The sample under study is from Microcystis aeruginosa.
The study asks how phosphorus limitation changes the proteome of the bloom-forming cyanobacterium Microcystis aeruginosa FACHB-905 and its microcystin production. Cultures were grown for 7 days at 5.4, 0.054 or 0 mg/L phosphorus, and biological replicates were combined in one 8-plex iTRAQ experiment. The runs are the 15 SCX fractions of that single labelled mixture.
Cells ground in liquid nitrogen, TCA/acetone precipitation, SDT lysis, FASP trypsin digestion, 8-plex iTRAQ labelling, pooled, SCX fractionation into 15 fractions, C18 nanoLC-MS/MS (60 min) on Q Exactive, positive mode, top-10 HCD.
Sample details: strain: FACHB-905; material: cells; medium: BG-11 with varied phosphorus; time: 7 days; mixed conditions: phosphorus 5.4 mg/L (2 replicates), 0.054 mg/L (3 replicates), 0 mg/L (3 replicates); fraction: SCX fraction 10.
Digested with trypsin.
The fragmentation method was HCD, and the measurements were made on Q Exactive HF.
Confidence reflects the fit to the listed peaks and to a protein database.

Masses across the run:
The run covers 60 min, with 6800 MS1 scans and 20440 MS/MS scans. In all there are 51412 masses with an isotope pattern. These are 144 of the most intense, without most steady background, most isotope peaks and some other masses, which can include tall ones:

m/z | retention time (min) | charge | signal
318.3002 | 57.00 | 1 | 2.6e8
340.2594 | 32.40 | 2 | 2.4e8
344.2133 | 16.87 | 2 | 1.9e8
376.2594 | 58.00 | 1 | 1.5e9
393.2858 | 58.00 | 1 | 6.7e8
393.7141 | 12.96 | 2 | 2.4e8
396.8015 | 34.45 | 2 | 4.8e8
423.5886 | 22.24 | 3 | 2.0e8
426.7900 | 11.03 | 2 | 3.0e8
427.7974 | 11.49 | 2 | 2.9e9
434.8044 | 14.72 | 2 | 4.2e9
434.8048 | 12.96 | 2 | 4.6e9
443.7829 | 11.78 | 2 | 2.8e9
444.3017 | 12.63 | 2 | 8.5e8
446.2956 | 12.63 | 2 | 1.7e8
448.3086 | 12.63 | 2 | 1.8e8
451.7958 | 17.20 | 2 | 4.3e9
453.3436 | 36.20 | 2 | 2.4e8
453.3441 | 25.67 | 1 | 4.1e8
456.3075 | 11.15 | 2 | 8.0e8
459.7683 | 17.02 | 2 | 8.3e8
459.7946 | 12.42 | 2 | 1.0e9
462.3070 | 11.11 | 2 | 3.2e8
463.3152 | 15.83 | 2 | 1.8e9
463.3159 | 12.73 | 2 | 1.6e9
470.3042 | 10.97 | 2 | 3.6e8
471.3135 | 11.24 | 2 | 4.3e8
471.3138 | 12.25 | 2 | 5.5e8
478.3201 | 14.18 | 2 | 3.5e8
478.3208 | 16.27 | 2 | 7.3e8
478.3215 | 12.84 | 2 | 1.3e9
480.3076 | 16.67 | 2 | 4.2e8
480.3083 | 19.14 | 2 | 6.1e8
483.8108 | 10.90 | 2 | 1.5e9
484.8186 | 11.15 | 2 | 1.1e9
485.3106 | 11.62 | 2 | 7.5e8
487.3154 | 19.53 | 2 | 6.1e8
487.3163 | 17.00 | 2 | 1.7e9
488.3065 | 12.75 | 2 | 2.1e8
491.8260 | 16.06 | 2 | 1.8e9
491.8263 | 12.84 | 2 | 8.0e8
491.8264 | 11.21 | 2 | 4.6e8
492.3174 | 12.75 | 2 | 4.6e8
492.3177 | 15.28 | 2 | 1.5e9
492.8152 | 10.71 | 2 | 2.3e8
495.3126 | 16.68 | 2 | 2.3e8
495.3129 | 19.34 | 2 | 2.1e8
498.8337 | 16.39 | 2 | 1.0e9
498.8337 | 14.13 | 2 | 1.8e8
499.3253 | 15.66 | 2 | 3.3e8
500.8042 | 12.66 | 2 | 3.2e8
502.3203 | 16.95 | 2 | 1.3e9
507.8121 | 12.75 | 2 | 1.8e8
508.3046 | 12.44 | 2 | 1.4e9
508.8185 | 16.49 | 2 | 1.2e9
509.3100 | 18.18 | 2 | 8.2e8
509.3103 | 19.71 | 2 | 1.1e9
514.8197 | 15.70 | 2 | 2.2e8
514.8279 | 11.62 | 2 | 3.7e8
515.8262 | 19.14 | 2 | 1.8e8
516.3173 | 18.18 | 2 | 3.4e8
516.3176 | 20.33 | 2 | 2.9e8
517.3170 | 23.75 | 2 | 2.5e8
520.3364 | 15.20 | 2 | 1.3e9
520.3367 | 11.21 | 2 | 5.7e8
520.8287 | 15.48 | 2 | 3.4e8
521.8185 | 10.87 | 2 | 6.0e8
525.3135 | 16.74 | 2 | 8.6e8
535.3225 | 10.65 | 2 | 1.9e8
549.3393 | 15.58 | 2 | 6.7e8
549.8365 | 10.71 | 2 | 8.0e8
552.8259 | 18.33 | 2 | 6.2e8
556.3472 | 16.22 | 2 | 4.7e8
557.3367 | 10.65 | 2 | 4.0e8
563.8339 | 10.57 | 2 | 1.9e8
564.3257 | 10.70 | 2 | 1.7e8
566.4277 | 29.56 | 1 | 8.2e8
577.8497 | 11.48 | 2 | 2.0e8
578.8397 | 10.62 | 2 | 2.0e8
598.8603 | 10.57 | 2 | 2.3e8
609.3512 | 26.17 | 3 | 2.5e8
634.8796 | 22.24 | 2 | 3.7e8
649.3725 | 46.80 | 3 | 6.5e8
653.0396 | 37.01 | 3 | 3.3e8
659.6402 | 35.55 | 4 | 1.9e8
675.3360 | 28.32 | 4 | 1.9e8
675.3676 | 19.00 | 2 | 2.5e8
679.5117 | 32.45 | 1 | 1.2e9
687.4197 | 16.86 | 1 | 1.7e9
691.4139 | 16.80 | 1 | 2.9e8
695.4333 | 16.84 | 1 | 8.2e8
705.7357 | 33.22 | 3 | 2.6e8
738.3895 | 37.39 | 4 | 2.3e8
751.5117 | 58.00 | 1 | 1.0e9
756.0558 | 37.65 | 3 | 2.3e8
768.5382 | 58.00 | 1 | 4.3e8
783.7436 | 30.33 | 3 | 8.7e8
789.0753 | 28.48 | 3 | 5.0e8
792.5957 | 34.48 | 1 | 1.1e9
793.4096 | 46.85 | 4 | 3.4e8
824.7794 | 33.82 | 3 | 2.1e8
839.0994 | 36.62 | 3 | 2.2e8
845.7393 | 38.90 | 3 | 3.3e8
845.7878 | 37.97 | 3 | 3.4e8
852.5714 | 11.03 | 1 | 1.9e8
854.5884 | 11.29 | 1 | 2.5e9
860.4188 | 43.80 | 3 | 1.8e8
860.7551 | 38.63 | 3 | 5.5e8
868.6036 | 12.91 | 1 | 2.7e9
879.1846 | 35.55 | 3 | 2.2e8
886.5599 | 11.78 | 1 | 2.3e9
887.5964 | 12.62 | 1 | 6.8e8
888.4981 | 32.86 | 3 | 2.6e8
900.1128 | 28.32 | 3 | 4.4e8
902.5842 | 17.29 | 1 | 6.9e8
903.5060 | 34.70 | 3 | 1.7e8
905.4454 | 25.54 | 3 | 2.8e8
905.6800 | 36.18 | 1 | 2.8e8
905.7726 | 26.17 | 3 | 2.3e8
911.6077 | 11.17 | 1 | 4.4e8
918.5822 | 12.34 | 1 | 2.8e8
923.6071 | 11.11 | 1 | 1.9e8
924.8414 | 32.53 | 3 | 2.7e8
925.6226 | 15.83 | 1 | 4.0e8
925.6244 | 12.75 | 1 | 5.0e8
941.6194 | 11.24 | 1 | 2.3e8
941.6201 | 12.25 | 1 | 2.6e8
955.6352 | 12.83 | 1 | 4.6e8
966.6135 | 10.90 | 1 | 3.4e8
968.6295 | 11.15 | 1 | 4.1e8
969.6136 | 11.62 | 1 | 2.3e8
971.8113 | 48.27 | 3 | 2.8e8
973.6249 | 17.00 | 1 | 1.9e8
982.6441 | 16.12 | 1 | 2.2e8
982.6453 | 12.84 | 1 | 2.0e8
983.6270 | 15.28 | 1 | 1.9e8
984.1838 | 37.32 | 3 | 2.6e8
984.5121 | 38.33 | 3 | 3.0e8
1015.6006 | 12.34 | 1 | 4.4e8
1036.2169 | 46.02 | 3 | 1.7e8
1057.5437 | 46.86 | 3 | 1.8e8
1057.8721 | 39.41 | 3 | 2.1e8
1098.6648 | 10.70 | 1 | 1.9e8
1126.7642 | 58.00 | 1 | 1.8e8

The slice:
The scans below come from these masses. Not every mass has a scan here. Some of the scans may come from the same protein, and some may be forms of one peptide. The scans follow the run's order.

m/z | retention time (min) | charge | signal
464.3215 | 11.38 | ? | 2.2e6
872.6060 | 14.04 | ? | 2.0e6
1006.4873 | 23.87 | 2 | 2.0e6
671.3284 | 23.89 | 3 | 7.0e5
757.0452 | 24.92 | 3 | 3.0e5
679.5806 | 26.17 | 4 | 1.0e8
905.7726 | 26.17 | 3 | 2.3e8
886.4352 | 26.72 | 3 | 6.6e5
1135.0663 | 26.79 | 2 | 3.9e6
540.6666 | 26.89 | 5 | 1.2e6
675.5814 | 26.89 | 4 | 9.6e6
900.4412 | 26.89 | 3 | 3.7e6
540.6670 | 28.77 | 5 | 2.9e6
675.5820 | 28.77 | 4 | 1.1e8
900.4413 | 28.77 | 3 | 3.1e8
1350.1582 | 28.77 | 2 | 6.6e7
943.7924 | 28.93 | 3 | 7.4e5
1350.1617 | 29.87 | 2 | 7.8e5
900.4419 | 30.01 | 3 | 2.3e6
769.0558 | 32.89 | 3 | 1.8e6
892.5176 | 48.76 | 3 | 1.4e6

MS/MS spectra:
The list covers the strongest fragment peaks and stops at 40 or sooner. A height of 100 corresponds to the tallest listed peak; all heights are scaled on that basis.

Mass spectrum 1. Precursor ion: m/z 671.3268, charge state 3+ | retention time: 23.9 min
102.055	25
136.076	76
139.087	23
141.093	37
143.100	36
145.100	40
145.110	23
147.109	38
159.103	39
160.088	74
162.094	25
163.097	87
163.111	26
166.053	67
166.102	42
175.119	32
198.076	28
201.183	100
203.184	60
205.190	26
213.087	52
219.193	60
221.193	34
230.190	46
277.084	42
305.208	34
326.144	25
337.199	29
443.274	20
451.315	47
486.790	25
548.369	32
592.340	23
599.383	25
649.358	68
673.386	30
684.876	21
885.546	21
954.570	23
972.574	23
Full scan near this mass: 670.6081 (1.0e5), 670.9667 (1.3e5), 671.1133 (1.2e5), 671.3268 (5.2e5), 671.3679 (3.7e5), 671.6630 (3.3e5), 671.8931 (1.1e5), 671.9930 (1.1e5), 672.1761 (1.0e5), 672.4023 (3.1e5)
Candidate: [iTRAQ8plex]-RPDIVSPGGNAYGEEM[Oxidation] (good, 90%)
Annotation:
166.053,y1
673.386,b3
337.199,b3++
885.546,b5
443.274,b5++
972.574,b6
486.790,b6++
592.340,b9++
649.358,b10++
684.876,b11++
277.084,y2-H2O
954.570,b6-H2O
326.144,int(PGGN)
102.055,E immonium
136.076,Y immonium

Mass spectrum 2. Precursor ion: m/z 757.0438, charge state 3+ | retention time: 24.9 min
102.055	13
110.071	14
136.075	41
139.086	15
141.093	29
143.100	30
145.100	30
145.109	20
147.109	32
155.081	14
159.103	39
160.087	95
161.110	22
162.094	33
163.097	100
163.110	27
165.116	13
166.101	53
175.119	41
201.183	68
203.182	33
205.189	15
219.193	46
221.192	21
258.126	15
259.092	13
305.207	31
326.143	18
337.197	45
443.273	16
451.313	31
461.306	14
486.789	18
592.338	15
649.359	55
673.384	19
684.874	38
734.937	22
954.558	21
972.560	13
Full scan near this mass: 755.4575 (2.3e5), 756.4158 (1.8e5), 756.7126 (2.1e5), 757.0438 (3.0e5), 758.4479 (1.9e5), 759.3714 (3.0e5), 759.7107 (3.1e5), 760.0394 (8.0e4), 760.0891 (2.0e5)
Against scan 1, this peptide measures about 257.15 Da heavier. The peaks in common include that scan's b3, b3++, b5++, b6, b6++, b9++, b10++ and b11++.
Candidate: [iTRAQ8plex]-RPDIVSPGGNAYGEEMTAT (fair, 75%)
Annotation:
461.306,b1
673.384,b3
337.197,b3++
443.273,b5++
972.560,b6
486.789,b6++
592.338,b9++
649.359,b10++
684.874,b11++
102.055,y1-H2O
954.558,b6-H2O
326.143,int(PGGN)
136.075,Y immonium
305.207,whole tag

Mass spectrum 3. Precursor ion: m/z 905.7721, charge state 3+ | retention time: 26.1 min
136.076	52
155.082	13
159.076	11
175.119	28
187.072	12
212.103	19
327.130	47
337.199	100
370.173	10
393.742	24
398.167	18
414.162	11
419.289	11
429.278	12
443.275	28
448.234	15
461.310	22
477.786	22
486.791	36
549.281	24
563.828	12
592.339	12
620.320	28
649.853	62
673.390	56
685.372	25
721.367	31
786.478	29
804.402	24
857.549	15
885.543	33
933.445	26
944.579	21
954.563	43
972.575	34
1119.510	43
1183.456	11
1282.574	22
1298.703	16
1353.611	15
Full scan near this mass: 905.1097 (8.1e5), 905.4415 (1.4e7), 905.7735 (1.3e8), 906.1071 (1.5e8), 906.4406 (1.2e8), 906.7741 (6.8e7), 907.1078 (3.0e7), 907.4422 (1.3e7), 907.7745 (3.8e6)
Compared with scan 1, this peptide measures about 703.34 Da heavier. Recurring here: scan 1's b3, b3++, b5, b5++, b6, b6++ and b9++.
Candidate: [iTRAQ8plex]-RPDIVSPGGN[Deamidated]AYGEEM[Oxidation]TATC[Carbamidomethyl]LR (firm, 99%)
Annotation:
175.119,y1
448.234,y3
549.281,y4
620.320,y5
721.367,y6
461.310,b1
673.390,b3
337.199,b3++
786.478,b4
393.742,b4++
885.543,b5
443.275,b5++
972.575,b6
486.791,b6++
563.828,b8++
592.339,b9++
1298.703,b10
649.853,b10++
685.372,b11++
804.402,y7-CH4SO
933.445,y8-CH4SO
1119.510,y10-CH4SO
1282.574,y11-CH4SO
1353.611,y12-CH4SO
954.563,b6-H2O
477.786,b6-H2O++
857.549,a5
944.579,a6
155.082,int(PG)
159.076,int(N[Deamidated]A-CO)
187.072,int(N[Deamidated]A)
212.103,int(PGG)
327.130,int(PGGN[Deamidated])
398.167,int(PGGN[Deamidated]A)
136.076,Y immonium

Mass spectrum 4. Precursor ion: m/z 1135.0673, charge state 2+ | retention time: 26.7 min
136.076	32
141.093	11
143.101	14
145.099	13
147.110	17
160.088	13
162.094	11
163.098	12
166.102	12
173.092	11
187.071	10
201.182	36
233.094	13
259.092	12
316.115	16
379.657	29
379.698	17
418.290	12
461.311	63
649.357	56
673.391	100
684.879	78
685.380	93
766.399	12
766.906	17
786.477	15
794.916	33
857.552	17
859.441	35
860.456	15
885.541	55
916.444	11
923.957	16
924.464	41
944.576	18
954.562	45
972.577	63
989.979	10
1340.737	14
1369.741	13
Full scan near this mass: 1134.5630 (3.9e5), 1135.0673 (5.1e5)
Against scan 1, the neutral mass is about 257.16 Da heavier. Shared peaks include scan 1's b3, b5, b6, b10++ and b11++.
Candidate: [iTRAQ8plex]-RPDIVSPGGNAYGEEMTAT (good, 90%)
Annotation:
461.311,b1
673.391,b3
786.477,b4
885.541,b5
972.577,b6
649.357,b10++
684.879,b11++
766.399,b12++
794.916,b13++
859.441,b14++
923.957,b15++
173.092,y2-H2O
954.562,b6-H2O
857.552,a5
944.576,a6
187.071,int(GE)
233.094,int(MT)
259.092,int(EE)
316.115,int(GEE)
136.076,Y immonium
685.380,b11++ isotope
766.906,b12++ isotope

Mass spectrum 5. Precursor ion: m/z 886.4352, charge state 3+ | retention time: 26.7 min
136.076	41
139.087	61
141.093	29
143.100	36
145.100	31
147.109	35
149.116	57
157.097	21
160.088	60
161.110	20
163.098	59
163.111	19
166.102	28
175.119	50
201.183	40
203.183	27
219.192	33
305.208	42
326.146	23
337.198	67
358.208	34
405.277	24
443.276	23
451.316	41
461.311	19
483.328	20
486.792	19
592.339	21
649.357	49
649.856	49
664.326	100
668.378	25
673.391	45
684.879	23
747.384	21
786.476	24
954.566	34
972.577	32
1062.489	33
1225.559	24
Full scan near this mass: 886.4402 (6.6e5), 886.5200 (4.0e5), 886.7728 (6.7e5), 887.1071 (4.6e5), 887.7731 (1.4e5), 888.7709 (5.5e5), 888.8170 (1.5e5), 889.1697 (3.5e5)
Compared with scan 3, this peptide measures about 58.01 Da lighter. The peaks in common include scan 3's b3, b3++, b4, b5++, b6, b6++, b9++ and y1.
Candidate: [iTRAQ8plex]-RPDIVSPGGNAYGEEM[Oxidation]TATCLR (good, 90%)
Annotation:
175.119,y1
461.311,b1
673.391,b3
337.198,b3++
786.476,b4
443.276,b5++
972.577,b6
486.792,b6++
592.339,b9++
649.357,b10++
684.879,b11++
747.384,y7-CH4SO
1062.489,y10-CH4SO
954.566,b6-H2O
326.146,int(PGGN)
136.076,Y immonium
649.856,b10++ isotope

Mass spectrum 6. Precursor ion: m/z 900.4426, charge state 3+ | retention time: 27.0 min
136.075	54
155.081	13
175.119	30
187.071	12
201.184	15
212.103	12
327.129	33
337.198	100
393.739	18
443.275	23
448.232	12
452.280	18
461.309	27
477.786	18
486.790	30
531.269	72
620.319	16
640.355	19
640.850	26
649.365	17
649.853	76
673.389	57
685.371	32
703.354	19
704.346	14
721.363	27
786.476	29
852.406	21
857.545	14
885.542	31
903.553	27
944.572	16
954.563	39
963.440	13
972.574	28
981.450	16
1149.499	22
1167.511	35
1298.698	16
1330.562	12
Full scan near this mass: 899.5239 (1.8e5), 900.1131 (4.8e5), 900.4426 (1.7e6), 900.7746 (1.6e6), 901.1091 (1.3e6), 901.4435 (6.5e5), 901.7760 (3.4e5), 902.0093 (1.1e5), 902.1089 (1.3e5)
Relative to scan 3, this peptide measures about 15.99 Da lighter. Shared peaks include scan 3's b6++, b10, b10++, b11++, y1, y3, y5 and y6.
Candidate: [iTRAQ8plex]-RPDIVSPGGN[Deamidated]AYGEEMTATC[Carbamidomethyl]LR (good, 95%)
Annotation:
175.119,y1
448.232,y3
620.319,y5
721.363,y6
852.406,y7
981.450,y8
1167.511,y10
1330.562,y11
461.309,b1
673.389,b3
337.198,b3++
786.476,b4
393.739,b4++
885.542,b5
443.275,b5++
972.574,b6
486.790,b6++
1298.698,b10
649.853,b10++
685.371,b11++
531.269,y4-H2O
703.354,y6-H2O
963.440,y8-H2O
1149.499,y10-H2O
954.563,b6-H2O
477.786,b6-H2O++
640.850,b10-H2O++
857.545,a5
155.081,int(PG)
187.071,int(N[Deamidated]A)
212.103,int(PGG)
327.129,int(PGGN[Deamidated])
136.075,Y immonium

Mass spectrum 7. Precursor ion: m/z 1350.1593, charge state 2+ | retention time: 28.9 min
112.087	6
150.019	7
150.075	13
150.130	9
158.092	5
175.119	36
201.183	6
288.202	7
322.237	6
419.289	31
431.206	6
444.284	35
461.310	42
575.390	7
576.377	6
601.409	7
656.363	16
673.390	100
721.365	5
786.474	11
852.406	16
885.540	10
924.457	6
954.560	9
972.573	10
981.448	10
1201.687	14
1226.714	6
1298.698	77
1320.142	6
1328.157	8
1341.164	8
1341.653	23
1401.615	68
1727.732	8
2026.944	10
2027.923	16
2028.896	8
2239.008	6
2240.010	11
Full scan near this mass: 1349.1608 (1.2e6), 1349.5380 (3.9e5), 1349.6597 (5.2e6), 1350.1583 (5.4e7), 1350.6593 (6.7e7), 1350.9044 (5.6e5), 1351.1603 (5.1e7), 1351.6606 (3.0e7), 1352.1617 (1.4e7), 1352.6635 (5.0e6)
Same neutral mass as scan 6, in a different charge state, but 2 min later. The peaks in common include scan 6's b4, b5, b6, b10, y1, y6, y7 and y8.
Candidate: [iTRAQ8plex]-RPDIVSPGGN[Deamidated]AYGEEMTATC[Carbamidomethyl]LR (firm, 99%)
Annotation:
175.119,y1
288.202,y2
721.365,y6
852.406,y7
981.448,y8
1401.615,y12
1727.732,y16
2239.008,y21
461.310,b1
673.390,b3
786.474,b4
885.540,b5
972.573,b6
1298.698,b10
924.457,b15++
158.092,y1-NH3
431.206,y3-NH3
656.363,b3-NH3
954.560,b6-H2O
1341.164,prec-H2O++
1341.653,prec-NH3++
112.087,R-NH3 immonium
2240.010,y21 isotope

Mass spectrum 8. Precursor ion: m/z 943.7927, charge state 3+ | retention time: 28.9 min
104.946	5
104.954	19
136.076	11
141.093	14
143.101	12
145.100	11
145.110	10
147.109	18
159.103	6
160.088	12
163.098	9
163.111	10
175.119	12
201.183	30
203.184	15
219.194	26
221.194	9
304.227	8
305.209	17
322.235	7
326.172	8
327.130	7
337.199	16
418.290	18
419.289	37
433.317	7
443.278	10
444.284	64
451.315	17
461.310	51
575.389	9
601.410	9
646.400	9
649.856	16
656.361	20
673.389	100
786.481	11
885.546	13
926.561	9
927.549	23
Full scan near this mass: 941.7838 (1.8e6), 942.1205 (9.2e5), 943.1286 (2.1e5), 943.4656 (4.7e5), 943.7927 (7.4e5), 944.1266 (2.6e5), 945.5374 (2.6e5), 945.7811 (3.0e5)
Candidate: [iTRAQ8plex]-RPDIVSPGGNAYGEEM[Oxidation]TATC[Carbamidomethyl]LRD (speculative, 35%)
Annotation:
461.310,b1
673.389,b3
337.199,b3++
786.481,b4
885.546,b5
443.278,b5++
656.361,b3-NH3
433.317,a1
326.172,int(PDI)
136.076,Y immonium

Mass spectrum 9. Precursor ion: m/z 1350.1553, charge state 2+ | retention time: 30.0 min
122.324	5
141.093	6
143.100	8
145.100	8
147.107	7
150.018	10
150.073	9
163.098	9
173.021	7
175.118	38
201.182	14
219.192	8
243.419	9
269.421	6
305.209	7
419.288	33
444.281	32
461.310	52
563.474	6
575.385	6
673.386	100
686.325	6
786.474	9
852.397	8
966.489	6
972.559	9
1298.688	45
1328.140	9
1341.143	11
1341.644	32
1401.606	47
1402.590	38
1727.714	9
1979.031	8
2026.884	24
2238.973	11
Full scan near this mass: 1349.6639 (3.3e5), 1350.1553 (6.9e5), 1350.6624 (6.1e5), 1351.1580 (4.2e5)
The same precursor as scan 7. Recurring here: that scan's b4, b6, b10, y1, y7, y12, y16 and y21.
Candidate: [iTRAQ8plex]-RPDIVSPGGN[Deamidated]AYGEEMTATC[Carbamidomethyl]LR (good, 90%)
Annotation:
175.118,y1
852.397,y7
1401.606,y12
1727.714,y16
2026.884,y19
2238.973,y21
461.310,b1
673.386,b3
786.474,b4
972.559,b6
1298.688,b10
1341.143,prec-H2O++
1341.644,prec-NH3++
305.209,whole tag

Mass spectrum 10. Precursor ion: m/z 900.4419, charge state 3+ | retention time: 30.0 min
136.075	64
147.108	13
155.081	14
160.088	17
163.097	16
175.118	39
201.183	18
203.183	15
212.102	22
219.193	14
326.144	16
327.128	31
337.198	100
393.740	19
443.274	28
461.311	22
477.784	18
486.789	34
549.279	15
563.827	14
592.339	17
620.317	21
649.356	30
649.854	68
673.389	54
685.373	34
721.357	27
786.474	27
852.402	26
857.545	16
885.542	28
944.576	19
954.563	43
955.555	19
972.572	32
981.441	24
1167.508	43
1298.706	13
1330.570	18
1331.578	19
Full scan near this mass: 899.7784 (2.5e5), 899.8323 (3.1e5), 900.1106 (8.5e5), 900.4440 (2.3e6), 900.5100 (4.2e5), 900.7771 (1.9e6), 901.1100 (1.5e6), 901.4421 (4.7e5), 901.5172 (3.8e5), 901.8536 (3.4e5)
The same neutral mass as scan 7, at another charge. Shared peaks include scan 7's b4, b5, b6, b10, y1, y6, y7 and y8.
Candidate: [iTRAQ8plex]-RPDIVSPGGN[Deamidated]AYGEEMTATC[Carbamidomethyl]LR (good, 95%)
Annotation:
175.118,y1
549.279,y4
620.317,y5
721.357,y6
852.402,y7
981.441,y8
1167.508,y10
1330.570,y11
461.311,b1
673.389,b3
337.198,b3++
786.474,b4
393.740,b4++
885.542,b5
443.274,b5++
972.572,b6
486.789,b6++
563.827,b8++
592.339,b9++
1298.706,b10
649.854,b10++
685.373,b11++
954.563,b6-H2O
955.555,b6-NH3
477.784,b6-H2O++
857.545,a5
944.576,a6
155.081,int(PG)
212.102,int(PGG)
327.128,int(PGGN[Deamidated])
136.075,Y immonium
1331.578,y11 isotope

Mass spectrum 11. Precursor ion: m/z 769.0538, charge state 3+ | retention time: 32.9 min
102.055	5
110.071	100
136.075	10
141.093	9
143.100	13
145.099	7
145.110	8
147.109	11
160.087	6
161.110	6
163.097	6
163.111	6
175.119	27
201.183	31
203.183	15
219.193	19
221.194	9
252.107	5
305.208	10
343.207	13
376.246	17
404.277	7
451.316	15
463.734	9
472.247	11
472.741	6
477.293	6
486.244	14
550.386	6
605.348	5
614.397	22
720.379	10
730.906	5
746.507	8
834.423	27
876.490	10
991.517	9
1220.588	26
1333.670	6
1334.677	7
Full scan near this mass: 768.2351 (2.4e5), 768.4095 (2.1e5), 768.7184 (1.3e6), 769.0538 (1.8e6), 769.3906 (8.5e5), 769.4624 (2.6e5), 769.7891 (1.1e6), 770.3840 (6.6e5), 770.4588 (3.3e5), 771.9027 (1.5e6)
Candidate: [iTRAQ8plex]-ATAGN[Deamidated]NHLGGDDFDNLLVR at M+1 (good, 85%)
Annotation:
175.119,y1
614.397,y5
876.490,y7
991.517,y8
1220.588,y11
1333.670,y12
376.246,b1
477.293,b2
605.348,b4
720.379,b5
834.423,b6
486.244,b7++
252.107,int(NH)
110.071,H immonium
1334.677,y12 isotope

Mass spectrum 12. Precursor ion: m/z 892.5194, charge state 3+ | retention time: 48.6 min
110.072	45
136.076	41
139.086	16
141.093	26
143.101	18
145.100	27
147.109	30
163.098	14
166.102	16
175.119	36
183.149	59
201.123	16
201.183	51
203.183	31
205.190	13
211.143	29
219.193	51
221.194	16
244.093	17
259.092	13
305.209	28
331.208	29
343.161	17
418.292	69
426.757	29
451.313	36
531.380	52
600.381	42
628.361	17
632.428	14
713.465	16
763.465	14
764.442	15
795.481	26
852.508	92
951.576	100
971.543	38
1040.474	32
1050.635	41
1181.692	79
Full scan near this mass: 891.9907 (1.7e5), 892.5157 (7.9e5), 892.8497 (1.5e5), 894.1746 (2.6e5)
Candidate: [iTRAQ8plex]-LITYGVVAGDVTPIEEIGLVGVR at M+1 (firm, 99%)
Annotation:
175.119,y1
331.208,y3
600.381,y6
713.465,y7
971.543,y9
1181.692,y11
418.292,b1
531.380,b2
632.428,b3
795.481,b4
852.508,b5
951.576,b6
1050.635,b7
183.149,int(PI-CO)
201.123,int(VT)
211.143,int(PI)
244.093,int(AGD)
259.092,int(EE)
343.161,int(VAGD)
136.076,Y immonium
305.209,whole tag

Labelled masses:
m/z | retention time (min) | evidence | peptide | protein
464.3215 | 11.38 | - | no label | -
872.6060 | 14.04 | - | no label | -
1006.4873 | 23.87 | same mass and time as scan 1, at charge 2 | [iTRAQ8plex]-RPDIVSPGGNAYGEEM[Oxidation] | apcA
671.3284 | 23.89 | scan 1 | [iTRAQ8plex]-RPDIVSPGGNAYGEEM[Oxidation] | apcA
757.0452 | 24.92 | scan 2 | [iTRAQ8plex]-RPDIVSPGGNAYGEEMTAT (uncertain) | apcA, if the peptide is right
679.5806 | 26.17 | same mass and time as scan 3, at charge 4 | [iTRAQ8plex]-RPDIVSPGGN[Deamidated]AYGEEM[Oxidation]TATC[Carbamidomethyl]LR | apcA
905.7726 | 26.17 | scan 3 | [iTRAQ8plex]-RPDIVSPGGN[Deamidated]AYGEEM[Oxidation]TATC[Carbamidomethyl]LR | apcA
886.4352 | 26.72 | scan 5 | [iTRAQ8plex]-RPDIVSPGGNAYGEEM[Oxidation]TATCLR | apcA
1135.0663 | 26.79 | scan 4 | [iTRAQ8plex]-RPDIVSPGGNAYGEEMTAT | apcA
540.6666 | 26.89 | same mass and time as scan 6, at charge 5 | [iTRAQ8plex]-RPDIVSPGGN[Deamidated]AYGEEMTATC[Carbamidomethyl]LR | apcA
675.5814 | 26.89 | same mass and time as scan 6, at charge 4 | [iTRAQ8plex]-RPDIVSPGGN[Deamidated]AYGEEMTATC[Carbamidomethyl]LR | apcA
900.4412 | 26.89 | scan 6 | [iTRAQ8plex]-RPDIVSPGGN[Deamidated]AYGEEMTATC[Carbamidomethyl]LR | apcA
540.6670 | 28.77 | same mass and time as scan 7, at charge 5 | [iTRAQ8plex]-RPDIVSPGGN[Deamidated]AYGEEMTATC[Carbamidomethyl]LR | apcA
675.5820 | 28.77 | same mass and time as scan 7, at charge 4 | [iTRAQ8plex]-RPDIVSPGGN[Deamidated]AYGEEMTATC[Carbamidomethyl]LR | apcA
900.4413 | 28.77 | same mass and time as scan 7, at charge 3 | [iTRAQ8plex]-RPDIVSPGGN[Deamidated]AYGEEMTATC[Carbamidomethyl]LR | apcA
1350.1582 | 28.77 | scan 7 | [iTRAQ8plex]-RPDIVSPGGN[Deamidated]AYGEEMTATC[Carbamidomethyl]LR | apcA
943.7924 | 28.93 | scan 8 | [iTRAQ8plex]-RPDIVSPGGNAYGEEM[Oxidation]TATC[Carbamidomethyl]LRD (only a guess) | apcA, if the peptide is right
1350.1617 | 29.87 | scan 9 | [iTRAQ8plex]-RPDIVSPGGN[Deamidated]AYGEEMTATC[Carbamidomethyl]LR | apcA
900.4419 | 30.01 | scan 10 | [iTRAQ8plex]-RPDIVSPGGN[Deamidated]AYGEEMTATC[Carbamidomethyl]LR | apcA
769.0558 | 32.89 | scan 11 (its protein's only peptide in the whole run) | [iTRAQ8plex]-ATAGN[Deamidated]NHLGGDDFDNLLVR at M+1 | dnaK (rests on one peptide)
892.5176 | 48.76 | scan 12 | [iTRAQ8plex]-LITYGVVAGDVTPIEEIGLVGVR at M+1 | apcA

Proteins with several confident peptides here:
- Scans 1, 3, 4, 5, 6, 7, 9, 10 and 12: 4 peptides of Allophycocyanin alpha chain (apcA, B0JRU9). These scans cover residues 62-83 and 91-113 of its 161 residues. Scans 2 and 8 may belong here too.